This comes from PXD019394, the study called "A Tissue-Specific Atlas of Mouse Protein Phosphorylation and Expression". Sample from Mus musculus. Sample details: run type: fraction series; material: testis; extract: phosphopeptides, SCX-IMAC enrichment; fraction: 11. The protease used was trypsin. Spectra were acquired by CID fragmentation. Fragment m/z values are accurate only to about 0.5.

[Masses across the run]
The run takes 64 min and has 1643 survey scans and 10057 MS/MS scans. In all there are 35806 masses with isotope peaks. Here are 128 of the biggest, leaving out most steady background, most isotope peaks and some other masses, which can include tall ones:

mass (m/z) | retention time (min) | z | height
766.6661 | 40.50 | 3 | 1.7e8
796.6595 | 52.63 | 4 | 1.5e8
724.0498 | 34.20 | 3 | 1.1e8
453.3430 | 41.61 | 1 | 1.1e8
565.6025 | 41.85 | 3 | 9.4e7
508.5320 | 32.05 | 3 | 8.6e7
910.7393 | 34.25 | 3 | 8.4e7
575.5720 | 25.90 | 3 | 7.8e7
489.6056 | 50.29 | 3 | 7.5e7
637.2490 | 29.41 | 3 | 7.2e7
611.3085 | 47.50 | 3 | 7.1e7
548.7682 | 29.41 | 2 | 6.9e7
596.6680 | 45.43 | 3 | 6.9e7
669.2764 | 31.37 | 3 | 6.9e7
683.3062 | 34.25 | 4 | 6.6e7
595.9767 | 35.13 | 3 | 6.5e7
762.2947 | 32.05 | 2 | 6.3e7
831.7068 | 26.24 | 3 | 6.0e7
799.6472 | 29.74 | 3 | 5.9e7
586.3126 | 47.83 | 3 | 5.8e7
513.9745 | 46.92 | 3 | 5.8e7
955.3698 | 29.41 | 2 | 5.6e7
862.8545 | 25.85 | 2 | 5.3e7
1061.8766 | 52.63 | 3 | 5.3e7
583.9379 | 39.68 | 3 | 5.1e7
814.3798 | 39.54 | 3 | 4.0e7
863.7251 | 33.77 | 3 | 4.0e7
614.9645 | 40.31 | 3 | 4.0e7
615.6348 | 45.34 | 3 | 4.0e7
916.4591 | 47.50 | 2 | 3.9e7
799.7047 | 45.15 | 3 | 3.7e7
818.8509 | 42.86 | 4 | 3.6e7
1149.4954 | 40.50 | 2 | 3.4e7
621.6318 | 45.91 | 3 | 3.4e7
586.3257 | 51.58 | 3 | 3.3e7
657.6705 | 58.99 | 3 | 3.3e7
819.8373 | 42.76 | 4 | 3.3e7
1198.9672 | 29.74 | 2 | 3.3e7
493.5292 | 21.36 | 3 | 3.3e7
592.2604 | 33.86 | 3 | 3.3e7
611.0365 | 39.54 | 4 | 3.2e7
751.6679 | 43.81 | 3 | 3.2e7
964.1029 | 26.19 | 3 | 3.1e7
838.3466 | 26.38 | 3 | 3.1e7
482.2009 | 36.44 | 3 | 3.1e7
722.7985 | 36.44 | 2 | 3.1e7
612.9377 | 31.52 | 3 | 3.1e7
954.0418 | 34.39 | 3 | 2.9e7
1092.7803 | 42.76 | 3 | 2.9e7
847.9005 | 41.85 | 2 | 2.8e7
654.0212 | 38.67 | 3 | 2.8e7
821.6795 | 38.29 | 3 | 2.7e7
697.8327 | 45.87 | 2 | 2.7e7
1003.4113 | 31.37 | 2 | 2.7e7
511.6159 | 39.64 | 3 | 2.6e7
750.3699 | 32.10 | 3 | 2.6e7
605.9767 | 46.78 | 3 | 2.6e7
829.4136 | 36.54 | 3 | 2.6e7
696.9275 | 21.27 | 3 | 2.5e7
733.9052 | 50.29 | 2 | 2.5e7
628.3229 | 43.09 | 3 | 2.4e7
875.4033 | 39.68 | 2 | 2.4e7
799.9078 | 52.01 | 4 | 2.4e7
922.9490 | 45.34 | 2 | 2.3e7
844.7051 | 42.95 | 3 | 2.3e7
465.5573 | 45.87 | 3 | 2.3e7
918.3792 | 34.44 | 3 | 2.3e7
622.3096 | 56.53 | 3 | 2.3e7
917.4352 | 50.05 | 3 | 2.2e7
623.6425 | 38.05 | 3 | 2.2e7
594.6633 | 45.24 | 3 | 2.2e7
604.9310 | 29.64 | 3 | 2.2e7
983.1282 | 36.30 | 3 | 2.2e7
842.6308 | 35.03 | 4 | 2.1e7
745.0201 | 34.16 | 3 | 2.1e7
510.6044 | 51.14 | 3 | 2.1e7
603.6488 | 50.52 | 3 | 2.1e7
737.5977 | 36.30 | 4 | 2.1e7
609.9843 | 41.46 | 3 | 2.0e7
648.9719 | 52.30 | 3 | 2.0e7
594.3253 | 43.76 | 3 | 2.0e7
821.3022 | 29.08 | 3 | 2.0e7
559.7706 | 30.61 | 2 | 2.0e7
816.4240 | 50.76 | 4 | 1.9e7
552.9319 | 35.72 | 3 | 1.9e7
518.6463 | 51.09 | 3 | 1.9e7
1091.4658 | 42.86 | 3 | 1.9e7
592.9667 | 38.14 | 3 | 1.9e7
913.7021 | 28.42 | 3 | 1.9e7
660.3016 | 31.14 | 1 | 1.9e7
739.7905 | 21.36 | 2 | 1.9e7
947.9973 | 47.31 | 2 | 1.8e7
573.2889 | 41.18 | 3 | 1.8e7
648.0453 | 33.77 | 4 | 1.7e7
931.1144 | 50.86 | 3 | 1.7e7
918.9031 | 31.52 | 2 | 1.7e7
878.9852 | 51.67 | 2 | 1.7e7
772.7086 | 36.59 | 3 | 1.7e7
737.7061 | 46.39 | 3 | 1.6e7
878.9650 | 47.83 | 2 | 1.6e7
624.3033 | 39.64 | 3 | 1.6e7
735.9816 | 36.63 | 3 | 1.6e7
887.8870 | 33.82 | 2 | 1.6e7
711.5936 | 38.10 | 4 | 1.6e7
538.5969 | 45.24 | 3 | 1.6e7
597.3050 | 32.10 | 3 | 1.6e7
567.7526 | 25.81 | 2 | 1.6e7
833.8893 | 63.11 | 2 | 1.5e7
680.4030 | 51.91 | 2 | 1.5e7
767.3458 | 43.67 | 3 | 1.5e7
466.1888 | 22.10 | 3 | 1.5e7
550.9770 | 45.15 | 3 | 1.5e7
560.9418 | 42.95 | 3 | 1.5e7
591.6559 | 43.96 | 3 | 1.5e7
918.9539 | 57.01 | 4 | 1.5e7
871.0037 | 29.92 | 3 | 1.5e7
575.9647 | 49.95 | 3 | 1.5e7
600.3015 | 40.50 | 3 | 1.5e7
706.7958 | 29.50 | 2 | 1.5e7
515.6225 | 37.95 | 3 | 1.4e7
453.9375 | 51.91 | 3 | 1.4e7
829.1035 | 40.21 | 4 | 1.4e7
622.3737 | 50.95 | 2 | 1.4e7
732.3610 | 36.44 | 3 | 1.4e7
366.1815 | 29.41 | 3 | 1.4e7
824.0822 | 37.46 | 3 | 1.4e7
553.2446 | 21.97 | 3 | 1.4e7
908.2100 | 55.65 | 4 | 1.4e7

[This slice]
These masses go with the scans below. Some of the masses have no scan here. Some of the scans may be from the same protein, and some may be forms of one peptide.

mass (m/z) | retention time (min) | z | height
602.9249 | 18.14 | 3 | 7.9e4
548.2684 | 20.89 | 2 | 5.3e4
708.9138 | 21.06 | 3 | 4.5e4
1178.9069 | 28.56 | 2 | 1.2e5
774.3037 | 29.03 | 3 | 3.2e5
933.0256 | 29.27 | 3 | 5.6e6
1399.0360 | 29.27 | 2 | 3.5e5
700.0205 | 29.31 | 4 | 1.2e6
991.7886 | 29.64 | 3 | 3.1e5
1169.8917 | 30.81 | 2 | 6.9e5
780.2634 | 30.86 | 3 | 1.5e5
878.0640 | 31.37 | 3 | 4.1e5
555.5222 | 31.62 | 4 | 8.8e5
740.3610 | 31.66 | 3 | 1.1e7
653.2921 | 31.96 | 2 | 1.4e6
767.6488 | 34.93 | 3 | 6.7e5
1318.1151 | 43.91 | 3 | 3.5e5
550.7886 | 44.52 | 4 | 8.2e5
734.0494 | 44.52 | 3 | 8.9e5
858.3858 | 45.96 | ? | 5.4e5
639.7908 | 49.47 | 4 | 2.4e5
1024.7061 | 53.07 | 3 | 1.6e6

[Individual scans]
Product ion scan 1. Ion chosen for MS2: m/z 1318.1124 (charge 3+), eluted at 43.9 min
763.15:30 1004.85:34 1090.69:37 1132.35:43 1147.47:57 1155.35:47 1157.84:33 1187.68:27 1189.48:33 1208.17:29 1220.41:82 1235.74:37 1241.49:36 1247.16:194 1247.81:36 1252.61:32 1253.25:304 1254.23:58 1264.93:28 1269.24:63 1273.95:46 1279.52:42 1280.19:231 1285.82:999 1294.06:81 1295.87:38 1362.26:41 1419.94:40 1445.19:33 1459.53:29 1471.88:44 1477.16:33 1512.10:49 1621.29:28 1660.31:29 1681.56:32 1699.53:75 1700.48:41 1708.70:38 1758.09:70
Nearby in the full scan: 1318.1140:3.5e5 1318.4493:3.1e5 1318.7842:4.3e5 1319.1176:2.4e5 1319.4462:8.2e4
Match: GNLKDFINDDDDEEEGEEDEGS[Phospho]DS[Phospho]GDS[Phospho]EDDVGHK
Confidence: 55%
From: Transcription elongation factor SPT6 (Supt6h, Q62383), if the peptide is right
Assignments:
1295.87,y22++
1132.35,b10
1247.16,b11
1362.26,b12
1699.53,b29++
1285.82,p-H3PO4+++

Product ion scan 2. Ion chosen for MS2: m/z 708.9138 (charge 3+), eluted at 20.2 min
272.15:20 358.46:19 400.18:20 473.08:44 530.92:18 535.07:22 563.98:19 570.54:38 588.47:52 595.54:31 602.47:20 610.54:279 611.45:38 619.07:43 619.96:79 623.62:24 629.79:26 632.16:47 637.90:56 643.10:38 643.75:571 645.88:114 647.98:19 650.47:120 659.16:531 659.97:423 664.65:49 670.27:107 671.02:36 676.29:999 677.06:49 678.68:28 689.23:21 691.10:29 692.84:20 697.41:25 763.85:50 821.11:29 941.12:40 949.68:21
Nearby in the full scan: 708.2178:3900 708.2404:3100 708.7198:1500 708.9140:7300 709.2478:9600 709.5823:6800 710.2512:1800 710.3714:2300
Match: KQES[Phospho]S[Phospho]DDDDDDDEAPKR
Confidence: 99%
From: Chromodomain-helicase-DNA-binding protein 2 (Chd2, E9PZM4)
Assignments:
588.47,y10++
645.88,y11++
676.29,p-H3PO4+++

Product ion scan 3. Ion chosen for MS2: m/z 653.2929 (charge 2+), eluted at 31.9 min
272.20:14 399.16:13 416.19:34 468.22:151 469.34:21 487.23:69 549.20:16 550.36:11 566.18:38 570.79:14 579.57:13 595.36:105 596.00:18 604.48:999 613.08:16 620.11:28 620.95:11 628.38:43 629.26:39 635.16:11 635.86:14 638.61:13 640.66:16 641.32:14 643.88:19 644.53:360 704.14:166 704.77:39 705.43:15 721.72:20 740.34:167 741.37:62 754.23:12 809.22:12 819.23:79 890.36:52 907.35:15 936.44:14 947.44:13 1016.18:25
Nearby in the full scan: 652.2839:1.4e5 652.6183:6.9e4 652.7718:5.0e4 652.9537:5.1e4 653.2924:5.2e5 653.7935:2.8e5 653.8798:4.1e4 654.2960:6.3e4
Match: [Gln->pyro-Glu]-QRMS[Phospho]PGVAGSPR
Confidence: 99%
From: Nuclear receptor coactivator 2 (Ncoa2, Q61026)
Assignments:
416.19,y4
487.23,y5
740.34,y8
566.18,b4
819.23,b7
468.22,b4-H3PO4
936.44,b10-H3PO4
604.48,p-H3PO4++
644.53,p-H2O++
469.34,b4-H3PO4 isotope
741.37,y8 isotope

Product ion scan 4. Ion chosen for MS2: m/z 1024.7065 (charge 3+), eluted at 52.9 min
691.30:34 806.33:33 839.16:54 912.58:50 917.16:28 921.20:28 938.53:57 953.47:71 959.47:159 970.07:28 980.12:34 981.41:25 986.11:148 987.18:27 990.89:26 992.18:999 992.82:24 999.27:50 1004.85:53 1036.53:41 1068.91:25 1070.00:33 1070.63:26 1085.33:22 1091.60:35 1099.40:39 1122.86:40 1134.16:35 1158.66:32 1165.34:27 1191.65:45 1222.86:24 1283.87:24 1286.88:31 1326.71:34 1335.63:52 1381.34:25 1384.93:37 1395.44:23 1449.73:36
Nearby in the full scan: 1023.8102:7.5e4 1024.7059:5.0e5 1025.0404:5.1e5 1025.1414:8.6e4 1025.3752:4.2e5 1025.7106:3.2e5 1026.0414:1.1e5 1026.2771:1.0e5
Match: IKYFGFDDLS[Phospho]ES[Phospho]EDDDDDDC[Carbamidomethyl]QVER
Confidence: 95%
From: Wings apart-like protein homolog (Wapl, Q65Z40)
Assignments:
806.33,y6
1036.53,y8
1381.34,y11
986.11,b8
1099.40,b9
1395.44,b11
1384.93,b22++
1449.73,b23++
938.53,y15-H3PO4++
912.58,b15-H3PO4++
970.07,b16-H3PO4++
992.18,p-H3PO4+++
987.18,b8 isotope

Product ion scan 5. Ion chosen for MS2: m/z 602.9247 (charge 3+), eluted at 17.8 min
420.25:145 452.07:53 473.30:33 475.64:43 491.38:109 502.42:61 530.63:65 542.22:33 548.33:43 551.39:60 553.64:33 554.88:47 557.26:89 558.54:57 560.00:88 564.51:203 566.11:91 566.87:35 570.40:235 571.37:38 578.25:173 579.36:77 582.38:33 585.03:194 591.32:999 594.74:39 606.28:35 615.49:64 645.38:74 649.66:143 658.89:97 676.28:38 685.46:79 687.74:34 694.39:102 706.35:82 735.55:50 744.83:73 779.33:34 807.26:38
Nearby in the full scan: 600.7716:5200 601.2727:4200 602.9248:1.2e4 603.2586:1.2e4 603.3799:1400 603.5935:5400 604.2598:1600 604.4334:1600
Match: SRTGS[Phospho]ESSQTGASATSGR
Confidence: 30%
Lower-ranked matches: SRTGSES[Phospho]SQTGASATSGR (25%); S[Phospho]RTGSESSQTGASATSGR (25%); SRT[Phospho]GSESSQTGASATSGR (10%)
The peaks do not settle the modification site.
From: Eukaryotic translation initiation factor 4B (Eif4b, Q8BGD9)
Assignments, taking the likeliest candidate:
420.25,y4
491.38,y5
578.25,y6
706.35,y8
658.89,b13++
473.30,y5-H2O
502.42,b10-H3PO4++
645.38,b14-H3PO4++
694.39,b14++ or y14-H2O++
570.40,p-H3PO4+++
579.36,y6 isotope

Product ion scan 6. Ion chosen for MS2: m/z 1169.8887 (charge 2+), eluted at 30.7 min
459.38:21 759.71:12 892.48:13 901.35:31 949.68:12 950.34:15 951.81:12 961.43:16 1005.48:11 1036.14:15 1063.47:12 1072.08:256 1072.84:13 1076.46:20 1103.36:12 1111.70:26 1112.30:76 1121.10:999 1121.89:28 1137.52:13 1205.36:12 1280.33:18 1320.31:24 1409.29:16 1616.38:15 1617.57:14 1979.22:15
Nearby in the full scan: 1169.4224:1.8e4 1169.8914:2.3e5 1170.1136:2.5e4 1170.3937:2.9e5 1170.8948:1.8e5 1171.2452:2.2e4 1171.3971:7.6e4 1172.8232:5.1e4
Match: [Gln->pyro-Glu]-QEAES[Phospho]DS[Phospho]EDEDEEEDVGKR
Confidence: 99%
From: Isoform 2 of Protein MAK16 homolog (Mak16, Q8BGS0-2)
Assignments:
459.38,y4
1320.31,y11
1036.14,b9-H3PO4
1280.33,b11-H3PO4
1409.29,b12-H3PO4
1121.10,p-H3PO4++

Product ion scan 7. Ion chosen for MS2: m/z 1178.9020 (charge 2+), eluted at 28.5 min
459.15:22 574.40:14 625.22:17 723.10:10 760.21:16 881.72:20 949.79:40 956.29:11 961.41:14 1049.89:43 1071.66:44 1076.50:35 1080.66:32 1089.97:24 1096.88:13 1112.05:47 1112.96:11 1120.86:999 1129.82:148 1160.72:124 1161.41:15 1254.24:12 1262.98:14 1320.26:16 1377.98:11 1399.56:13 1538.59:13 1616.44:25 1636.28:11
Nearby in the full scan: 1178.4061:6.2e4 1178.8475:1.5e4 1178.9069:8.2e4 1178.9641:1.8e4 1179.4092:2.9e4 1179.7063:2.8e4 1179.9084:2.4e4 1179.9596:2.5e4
Match: QEAES[Phospho]DS[Phospho]EDEDEEEDVGKR as its M+1 isotope
Confidence: 98%
From: Isoform 2 of Protein MAK16 homolog (Mak16, Q8BGS0-2)
Assignments:
459.15,y4
961.41,y8
1076.50,y9
1616.44,y13
949.79,y15++
1049.89,y17++
723.10,b6-NH3
1129.82,p-H3PO4++

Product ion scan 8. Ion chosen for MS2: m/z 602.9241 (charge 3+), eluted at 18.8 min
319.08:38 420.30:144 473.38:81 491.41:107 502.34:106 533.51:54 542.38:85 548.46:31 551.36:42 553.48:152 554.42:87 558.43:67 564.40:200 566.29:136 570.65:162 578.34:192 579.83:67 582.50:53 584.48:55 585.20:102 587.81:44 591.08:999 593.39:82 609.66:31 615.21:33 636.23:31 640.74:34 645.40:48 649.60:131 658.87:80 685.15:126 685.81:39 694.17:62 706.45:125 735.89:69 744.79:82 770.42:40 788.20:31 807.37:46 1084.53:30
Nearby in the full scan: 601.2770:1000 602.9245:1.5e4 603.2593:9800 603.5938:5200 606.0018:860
Match: SRTGSES[Phospho]SQTGASATSGR
Confidence: 30%
Lower-ranked matches: SRTGS[Phospho]ESSQTGASATSGR (25%); S[Phospho]RTGSESSQTGASATSGR (20%); SRT[Phospho]GSESSQTGASATSGR (10%)
The peaks do not settle the modification site.
From: Eukaryotic translation initiation factor 4B (Eif4b, Q8BGD9)
Assignments, taking the likeliest candidate:
420.30,y4
491.41,y5
578.34,y6
706.45,y8
807.37,y9
551.36,b10++
579.83,b11++
658.87,b13++
744.79,b15++
473.38,y5-H2O
1084.53,b10-NH3
502.34,b10-H3PO4++
542.38,b10-H2O++
566.29,b12-H3PO4++
645.40,b14-H3PO4++
735.89,b15-H2O++
570.65,p-H3PO4+++

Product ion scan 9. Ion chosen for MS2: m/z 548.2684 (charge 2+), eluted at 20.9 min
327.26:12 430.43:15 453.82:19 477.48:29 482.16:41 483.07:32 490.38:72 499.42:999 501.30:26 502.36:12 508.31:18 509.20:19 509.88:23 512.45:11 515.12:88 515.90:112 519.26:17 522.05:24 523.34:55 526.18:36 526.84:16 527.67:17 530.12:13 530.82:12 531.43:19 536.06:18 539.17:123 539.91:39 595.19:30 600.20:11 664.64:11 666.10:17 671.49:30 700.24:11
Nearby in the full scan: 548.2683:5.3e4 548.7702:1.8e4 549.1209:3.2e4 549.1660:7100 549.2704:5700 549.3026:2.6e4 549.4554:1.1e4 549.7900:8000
Match: TRS[Phospho]AVATGPR
Confidence: 65%
Lower-ranked matches: T[Phospho]RSAVATGPR (25%)
The peaks do not settle the modification site.
From: Centromere protein V (Cenpv, Q9CXS4)
Assignments, taking the likeliest candidate:
501.30,y5
671.49,y7
595.19,b5
327.26,b3-H3PO4
499.42,p-H3PO4++
539.17,p-H2O++
502.36,y5 isotope

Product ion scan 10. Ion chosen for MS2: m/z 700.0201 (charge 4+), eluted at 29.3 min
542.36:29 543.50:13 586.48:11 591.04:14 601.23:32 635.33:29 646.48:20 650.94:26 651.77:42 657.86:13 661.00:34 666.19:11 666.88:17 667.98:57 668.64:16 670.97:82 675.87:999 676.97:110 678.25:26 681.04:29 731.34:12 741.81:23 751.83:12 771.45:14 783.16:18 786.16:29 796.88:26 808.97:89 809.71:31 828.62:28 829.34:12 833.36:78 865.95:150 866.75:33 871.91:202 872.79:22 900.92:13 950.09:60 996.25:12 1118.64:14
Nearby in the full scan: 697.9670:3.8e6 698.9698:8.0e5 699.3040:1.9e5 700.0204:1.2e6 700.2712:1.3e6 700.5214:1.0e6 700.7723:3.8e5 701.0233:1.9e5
Match: ALEKQEAES[Phospho]DS[Phospho]EDEDEEEDVGKR
Confidence: 90%
From: Isoform 2 of Protein MAK16 homolog (Mak16, Q8BGS0-2)
Assignments:
661.00,y11++
808.97,y13++
950.09,y15++
871.91,y21+++
796.88,b13++
670.97,y16-H2O+++ or y16-NH3+++
675.87,p-H3PO4++++

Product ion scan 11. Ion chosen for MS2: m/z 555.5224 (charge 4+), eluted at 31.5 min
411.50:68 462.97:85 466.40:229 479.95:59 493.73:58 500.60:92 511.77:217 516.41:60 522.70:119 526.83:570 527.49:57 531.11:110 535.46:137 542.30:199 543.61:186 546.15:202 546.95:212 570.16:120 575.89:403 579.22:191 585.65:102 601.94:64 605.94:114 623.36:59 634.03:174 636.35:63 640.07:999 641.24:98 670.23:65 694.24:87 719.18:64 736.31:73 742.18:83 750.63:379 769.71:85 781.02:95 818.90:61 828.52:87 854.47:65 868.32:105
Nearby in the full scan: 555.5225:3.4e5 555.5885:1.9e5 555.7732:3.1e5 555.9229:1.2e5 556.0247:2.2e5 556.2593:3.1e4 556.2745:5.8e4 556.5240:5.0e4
Match: ETAPLEGDQQQGDERVPPPR
Confidence: 90%
From: Y-box-binding protein 2 (Ybx2, Q9Z2C8)
Assignments:
466.40,y4
511.77,y9++
575.89,y10++
640.07,y11++
854.47,y15++
570.16,y15+++
535.46,b10++
623.36,b6-H2O
818.90,b15-H2O++

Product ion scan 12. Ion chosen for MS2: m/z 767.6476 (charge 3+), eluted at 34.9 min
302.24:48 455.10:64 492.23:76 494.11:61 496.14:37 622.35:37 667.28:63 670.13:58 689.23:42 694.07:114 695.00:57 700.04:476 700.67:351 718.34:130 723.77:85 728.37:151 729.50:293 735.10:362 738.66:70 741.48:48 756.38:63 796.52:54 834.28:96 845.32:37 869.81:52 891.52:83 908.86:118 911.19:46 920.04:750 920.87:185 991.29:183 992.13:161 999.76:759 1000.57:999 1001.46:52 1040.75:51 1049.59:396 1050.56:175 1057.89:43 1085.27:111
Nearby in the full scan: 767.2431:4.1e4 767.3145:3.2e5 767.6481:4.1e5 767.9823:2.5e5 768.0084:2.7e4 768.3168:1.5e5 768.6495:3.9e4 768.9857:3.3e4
Match: MAVC[Carbamidomethyl]GNGEVEEDEIC[Carbamidomethyl]DC[Carbamidomethyl]GKK as its M+1 isotope
Confidence: 85%
From: Disintegrin and metalloproteinase domain-containing protein 2 (Adam2, Q60718)
Assignments:
492.23,y4
741.48,y12++
834.28,y14++
891.52,y15++
920.04,y16++
999.76,y17++
1049.59,y18++
700.04,y18+++
1085.27,y19++
723.77,y19+++
302.24,b3
694.07,y18-H2O+++

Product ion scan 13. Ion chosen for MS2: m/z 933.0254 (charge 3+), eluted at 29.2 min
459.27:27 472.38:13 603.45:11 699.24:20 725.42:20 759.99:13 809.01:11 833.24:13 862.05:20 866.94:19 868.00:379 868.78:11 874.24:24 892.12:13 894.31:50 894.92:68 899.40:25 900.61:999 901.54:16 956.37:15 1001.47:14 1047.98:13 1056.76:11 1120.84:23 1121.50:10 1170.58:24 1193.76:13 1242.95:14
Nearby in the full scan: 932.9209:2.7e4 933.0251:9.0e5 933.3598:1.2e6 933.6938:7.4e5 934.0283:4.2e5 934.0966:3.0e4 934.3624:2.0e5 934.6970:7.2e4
Match: ALEKQEAES[Phospho]DS[Phospho]EDEDEEEDVGKR
Confidence: 90%
From: Isoform 2 of Protein MAK16 homolog (Mak16, Q8BGS0-2)
Assignments:
459.27,y4
699.24,b6
899.40,b8
1120.84,b19-H3PO4++
1170.58,b20-H3PO4++
900.61,p-H3PO4+++

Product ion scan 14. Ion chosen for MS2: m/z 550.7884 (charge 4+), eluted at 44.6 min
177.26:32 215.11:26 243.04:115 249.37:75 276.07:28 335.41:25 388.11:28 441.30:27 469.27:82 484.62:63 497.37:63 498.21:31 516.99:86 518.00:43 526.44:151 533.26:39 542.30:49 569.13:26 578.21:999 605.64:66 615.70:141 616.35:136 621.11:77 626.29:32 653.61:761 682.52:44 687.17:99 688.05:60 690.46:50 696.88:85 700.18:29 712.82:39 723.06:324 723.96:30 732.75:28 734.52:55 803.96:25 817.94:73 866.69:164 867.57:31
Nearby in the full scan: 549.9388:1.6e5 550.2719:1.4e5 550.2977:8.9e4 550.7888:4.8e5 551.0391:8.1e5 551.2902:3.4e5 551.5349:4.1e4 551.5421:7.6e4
Match: IELLPSRPYVPC[Carbamidomethyl]PT[Phospho]PPRK
Confidence: 50%
Lower-ranked matches: IELLPS[Phospho]RPYVPC[Carbamidomethyl]PTPPRK (20%); IELLPSRPY[Phospho]VPC[Carbamidomethyl]PTPPRK (20%)
The peaks do not settle the modification site.
From: AT-rich interactive domain-containing protein 1A (Arid1a, A2BH40)
Assignments, taking the likeliest candidate:
497.37,y4
249.37,y4++
866.69,y14++
578.21,y14+++
615.70,y15+++
243.04,b2
469.27,b4
215.11,a2
516.99,y8++ or y12+++
653.61,y16+++ or b6

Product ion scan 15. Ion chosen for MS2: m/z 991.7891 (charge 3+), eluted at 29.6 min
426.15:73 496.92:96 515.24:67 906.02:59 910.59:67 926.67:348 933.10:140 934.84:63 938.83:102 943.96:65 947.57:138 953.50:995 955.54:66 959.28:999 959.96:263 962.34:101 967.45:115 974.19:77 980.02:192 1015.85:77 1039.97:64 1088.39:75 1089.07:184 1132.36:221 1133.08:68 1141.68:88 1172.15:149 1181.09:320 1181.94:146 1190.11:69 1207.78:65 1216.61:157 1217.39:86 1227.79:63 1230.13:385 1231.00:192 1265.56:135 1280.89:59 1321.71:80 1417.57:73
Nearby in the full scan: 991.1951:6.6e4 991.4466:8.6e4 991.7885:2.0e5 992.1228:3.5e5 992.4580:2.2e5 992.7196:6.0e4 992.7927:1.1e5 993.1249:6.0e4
Match: AAATEAPADSGAEEEKSGVATVKKPS[Phospho]PS[Phospho]K
Confidence: 35%
Lower-ranked matches: AAATEAPADSGAEEEKSGVAT[Phospho]VKKPS[Phospho]PSK (5%)
The peaks do not settle the modification site.
From: Histone-lysine N-methyltransferase, H3 lysine-79 specific (Dot1l, H9LAN6), if the peptide is right
Assignments, taking the likeliest candidate:
1088.39,y20++
1230.13,y23++
1265.56,y24++
515.24,b6
967.45,y18-H3PO4++
1039.97,y20-H3PO4++
1216.61,y24-H3PO4++
962.34,y28-H2O+++
426.15,b5-H2O
910.59,b28-H3PO4+++
1181.09,y23-H3PO4++ or y22++
959.28,p-H3PO4+++

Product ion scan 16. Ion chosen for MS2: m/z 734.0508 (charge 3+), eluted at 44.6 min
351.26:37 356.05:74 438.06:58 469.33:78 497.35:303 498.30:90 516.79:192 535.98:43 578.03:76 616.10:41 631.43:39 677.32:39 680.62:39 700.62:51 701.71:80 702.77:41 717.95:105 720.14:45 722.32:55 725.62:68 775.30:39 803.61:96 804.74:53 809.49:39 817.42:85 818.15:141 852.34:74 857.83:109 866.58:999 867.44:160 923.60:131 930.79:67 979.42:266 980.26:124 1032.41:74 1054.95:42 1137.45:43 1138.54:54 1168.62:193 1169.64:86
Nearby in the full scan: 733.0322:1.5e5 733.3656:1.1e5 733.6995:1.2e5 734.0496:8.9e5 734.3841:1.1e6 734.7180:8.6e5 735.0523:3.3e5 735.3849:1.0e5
Match: IELLPSRPYVPC[Carbamidomethyl]PT[Phospho]PPRK
Confidence: 99%
From: AT-rich interactive domain-containing protein 1A (Arid1a, A2BH40)
Assignments:
497.35,y4
775.30,y6
1032.41,y8
818.15,y13++
866.58,y14++
578.03,y14+++
979.42,y16++
356.05,b3
469.33,b4
809.49,b7
1168.62,b10
677.32,y6-H3PO4
725.62,y12-H3PO4++
817.42,y14-H3PO4++
930.79,y16-H3PO4++
803.61,b14-H3PO4++
516.79,y8++ or y12+++
857.83,y14-NH3++ or y14-H2O++
498.30,y4 isotope
1169.64,b10 isotope

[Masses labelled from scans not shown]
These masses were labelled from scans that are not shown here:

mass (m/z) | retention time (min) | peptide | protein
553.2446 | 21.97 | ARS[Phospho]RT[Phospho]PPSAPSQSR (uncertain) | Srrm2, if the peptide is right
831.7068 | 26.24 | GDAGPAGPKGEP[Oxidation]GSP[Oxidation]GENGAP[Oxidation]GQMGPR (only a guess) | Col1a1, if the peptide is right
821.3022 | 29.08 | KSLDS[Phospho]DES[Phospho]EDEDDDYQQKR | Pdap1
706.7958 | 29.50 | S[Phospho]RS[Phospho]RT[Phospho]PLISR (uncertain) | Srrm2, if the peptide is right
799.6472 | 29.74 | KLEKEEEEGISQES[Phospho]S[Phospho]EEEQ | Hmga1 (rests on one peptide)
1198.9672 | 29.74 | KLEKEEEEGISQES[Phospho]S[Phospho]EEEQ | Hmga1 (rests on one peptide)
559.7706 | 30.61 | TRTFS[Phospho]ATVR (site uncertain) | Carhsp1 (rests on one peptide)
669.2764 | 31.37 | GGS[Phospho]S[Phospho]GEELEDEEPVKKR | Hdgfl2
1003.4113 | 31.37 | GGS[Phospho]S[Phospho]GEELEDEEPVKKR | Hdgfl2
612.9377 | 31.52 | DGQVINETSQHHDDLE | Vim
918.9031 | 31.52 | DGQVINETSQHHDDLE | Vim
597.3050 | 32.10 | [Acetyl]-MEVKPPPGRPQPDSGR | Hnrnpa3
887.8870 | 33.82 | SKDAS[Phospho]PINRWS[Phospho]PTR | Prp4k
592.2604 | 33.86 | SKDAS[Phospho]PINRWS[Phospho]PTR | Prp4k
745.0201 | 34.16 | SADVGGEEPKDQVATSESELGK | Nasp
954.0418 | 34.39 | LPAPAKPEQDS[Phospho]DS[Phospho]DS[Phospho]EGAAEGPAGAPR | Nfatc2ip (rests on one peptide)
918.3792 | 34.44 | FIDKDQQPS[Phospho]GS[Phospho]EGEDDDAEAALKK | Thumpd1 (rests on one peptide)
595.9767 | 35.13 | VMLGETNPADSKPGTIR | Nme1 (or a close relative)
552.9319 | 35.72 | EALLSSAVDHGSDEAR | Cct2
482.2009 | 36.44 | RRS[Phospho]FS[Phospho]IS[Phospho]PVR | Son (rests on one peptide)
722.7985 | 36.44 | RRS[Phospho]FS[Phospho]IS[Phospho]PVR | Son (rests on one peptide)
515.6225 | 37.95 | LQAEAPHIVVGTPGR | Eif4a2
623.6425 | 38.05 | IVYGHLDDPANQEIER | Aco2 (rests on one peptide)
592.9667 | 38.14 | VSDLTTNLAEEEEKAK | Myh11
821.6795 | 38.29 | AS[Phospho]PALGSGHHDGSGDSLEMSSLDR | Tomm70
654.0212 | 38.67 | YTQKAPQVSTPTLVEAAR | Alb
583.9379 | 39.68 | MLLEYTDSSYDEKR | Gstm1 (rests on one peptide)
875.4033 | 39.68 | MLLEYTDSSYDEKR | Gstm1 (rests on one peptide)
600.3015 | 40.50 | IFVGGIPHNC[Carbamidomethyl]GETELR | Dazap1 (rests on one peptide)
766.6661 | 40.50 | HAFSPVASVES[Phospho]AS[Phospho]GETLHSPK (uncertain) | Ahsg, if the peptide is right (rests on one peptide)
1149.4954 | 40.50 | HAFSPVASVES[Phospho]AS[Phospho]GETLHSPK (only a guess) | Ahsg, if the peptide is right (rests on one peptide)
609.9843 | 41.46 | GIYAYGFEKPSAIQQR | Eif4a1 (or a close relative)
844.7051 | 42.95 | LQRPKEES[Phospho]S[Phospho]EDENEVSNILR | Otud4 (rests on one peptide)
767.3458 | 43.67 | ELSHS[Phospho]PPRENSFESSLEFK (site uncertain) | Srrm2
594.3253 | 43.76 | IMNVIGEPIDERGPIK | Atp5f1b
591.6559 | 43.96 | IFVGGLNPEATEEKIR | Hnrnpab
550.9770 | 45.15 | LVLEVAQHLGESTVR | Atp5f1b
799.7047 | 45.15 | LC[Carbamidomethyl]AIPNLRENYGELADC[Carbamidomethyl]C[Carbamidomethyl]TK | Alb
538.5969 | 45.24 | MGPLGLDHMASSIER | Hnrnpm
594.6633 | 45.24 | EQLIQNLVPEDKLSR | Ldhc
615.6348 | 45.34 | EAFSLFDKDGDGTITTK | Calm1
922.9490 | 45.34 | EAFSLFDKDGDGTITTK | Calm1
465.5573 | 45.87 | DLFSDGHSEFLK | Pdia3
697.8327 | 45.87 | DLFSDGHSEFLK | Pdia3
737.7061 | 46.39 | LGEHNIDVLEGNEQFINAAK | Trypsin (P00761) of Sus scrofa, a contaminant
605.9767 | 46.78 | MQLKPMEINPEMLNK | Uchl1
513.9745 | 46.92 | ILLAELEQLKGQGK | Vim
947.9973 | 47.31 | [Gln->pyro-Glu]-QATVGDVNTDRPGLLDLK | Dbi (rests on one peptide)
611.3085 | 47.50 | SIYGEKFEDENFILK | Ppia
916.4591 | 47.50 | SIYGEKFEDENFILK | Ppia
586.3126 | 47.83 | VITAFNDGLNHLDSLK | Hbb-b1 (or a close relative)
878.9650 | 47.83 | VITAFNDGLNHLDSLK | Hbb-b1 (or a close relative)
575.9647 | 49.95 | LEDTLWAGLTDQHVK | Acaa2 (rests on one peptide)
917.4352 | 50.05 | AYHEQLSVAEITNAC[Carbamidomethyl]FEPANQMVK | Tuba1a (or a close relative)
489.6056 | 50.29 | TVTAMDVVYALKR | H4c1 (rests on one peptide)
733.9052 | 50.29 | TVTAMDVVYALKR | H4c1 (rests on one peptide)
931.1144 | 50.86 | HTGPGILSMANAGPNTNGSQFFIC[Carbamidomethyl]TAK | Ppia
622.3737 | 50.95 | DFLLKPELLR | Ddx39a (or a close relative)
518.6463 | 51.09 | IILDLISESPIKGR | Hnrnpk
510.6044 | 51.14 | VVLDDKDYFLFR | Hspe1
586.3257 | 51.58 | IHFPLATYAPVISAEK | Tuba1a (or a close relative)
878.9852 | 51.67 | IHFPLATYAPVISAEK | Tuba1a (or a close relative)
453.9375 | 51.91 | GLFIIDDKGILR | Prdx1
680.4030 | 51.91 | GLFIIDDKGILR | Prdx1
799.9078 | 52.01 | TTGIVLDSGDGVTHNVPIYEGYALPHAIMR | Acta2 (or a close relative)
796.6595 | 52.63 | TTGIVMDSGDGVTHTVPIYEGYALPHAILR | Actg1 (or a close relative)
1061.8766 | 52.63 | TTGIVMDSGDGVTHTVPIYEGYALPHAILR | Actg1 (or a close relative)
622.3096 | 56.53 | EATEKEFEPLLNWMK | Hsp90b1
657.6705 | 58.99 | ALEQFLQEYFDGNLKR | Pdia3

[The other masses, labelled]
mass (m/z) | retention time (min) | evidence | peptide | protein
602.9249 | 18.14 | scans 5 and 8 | SRTGSES[Phospho]SQTGASATSGR (site uncertain) | Eif4b
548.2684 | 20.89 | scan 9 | TRS[Phospho]AVATGPR (site uncertain) | Cenpv
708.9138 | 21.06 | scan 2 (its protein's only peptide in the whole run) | KQES[Phospho]S[Phospho]DDDDDDDEAPKR | Chd2 (rests on one peptide)
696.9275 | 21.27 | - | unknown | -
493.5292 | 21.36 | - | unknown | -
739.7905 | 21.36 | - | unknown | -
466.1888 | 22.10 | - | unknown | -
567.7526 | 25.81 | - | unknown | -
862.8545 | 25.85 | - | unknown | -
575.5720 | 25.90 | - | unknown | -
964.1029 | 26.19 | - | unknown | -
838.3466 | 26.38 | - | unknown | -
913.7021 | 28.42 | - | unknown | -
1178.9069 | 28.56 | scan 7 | QEAES[Phospho]DS[Phospho]EDEDEEEDVGKR as its M+1 isotope | Mak16
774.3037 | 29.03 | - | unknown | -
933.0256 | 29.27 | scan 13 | ALEKQEAES[Phospho]DS[Phospho]EDEDEEEDVGKR | Mak16
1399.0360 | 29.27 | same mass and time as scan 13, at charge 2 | ALEKQEAES[Phospho]DS[Phospho]EDEDEEEDVGKR | Mak16
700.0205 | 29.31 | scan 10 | ALEKQEAES[Phospho]DS[Phospho]EDEDEEEDVGKR | Mak16
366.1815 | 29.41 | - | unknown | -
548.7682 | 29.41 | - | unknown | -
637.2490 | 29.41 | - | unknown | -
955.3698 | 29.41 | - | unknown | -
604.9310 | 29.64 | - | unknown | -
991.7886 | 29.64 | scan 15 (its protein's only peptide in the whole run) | AAATEAPADSGAEEEKSGVATVKKPS[Phospho]PS[Phospho]K (only a guess) | Dot1l, if the peptide is right (rests on one peptide)
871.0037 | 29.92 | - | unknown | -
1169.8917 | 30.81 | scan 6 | [Gln->pyro-Glu]-QEAES[Phospho]DS[Phospho]EDEDEEEDVGKR | Mak16
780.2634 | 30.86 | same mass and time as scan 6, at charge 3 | [Gln->pyro-Glu]-QEAES[Phospho]DS[Phospho]EDEDEEEDVGKR | Mak16
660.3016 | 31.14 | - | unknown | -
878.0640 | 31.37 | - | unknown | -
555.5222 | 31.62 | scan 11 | ETAPLEGDQQQGDERVPPPR | Ybx2
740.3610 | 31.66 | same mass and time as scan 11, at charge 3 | ETAPLEGDQQQGDERVPPPR | Ybx2
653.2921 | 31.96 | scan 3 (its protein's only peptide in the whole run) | [Gln->pyro-Glu]-QRMS[Phospho]PGVAGSPR | Ncoa2 (rests on one peptide)
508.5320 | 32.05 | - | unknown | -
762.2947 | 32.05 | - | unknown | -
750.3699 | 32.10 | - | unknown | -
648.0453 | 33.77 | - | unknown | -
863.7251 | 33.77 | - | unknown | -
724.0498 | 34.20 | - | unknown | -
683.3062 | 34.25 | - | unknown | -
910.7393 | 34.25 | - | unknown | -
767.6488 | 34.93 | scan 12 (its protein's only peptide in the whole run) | MAVC[Carbamidomethyl]GNGEVEEDEIC[Carbamidomethyl]DC[Carbamidomethyl]GKK as its M+1 isotope | Adam2 (rests on one peptide)
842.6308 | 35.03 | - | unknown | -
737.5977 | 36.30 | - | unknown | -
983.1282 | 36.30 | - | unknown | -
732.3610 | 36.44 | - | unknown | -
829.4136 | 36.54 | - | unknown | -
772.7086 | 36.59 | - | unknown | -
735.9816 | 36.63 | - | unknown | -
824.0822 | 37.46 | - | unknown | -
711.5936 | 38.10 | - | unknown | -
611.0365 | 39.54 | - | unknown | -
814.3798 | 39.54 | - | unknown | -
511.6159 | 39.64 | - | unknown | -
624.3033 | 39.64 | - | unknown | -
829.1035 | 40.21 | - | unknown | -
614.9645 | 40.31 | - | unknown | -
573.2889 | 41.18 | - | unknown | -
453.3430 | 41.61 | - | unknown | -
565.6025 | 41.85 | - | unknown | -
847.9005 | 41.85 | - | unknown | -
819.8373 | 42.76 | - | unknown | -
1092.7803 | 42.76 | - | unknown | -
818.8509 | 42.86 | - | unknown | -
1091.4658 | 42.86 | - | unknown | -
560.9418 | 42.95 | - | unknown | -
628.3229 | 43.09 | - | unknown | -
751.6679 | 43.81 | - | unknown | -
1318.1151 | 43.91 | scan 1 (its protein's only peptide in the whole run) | GNLKDFINDDDDEEEGEEDEGS[Phospho]DS[Phospho]GDS[Phospho]EDDVGHK (uncertain) | Supt6h, if the peptide is right (rests on one peptide)
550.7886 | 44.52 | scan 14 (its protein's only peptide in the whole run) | IELLPSRPYVPC[Carbamidomethyl]PT[Phospho]PPRK (site uncertain) | Arid1a (rests on one peptide)
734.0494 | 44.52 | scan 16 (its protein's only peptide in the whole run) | IELLPSRPYVPC[Carbamidomethyl]PT[Phospho]PPRK | Arid1a (rests on one peptide)
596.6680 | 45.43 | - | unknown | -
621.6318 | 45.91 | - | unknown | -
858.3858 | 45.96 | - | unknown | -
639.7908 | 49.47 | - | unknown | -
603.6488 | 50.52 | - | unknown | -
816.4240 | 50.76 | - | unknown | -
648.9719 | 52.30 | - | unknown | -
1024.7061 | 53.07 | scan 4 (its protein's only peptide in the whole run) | IKYFGFDDLS[Phospho]ES[Phospho]EDDDDDDC[Carbamidomethyl]QVER | Wapl (rests on one peptide)
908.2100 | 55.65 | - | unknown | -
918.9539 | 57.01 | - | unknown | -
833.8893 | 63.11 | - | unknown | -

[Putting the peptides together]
- Scans 6, 7, 10 and 13: 2 peptides of Isoform 2 of Protein MAK16 homolog (Mak16, Q8BGS0-2). These scans cover residues 189-211 of its 290 residues.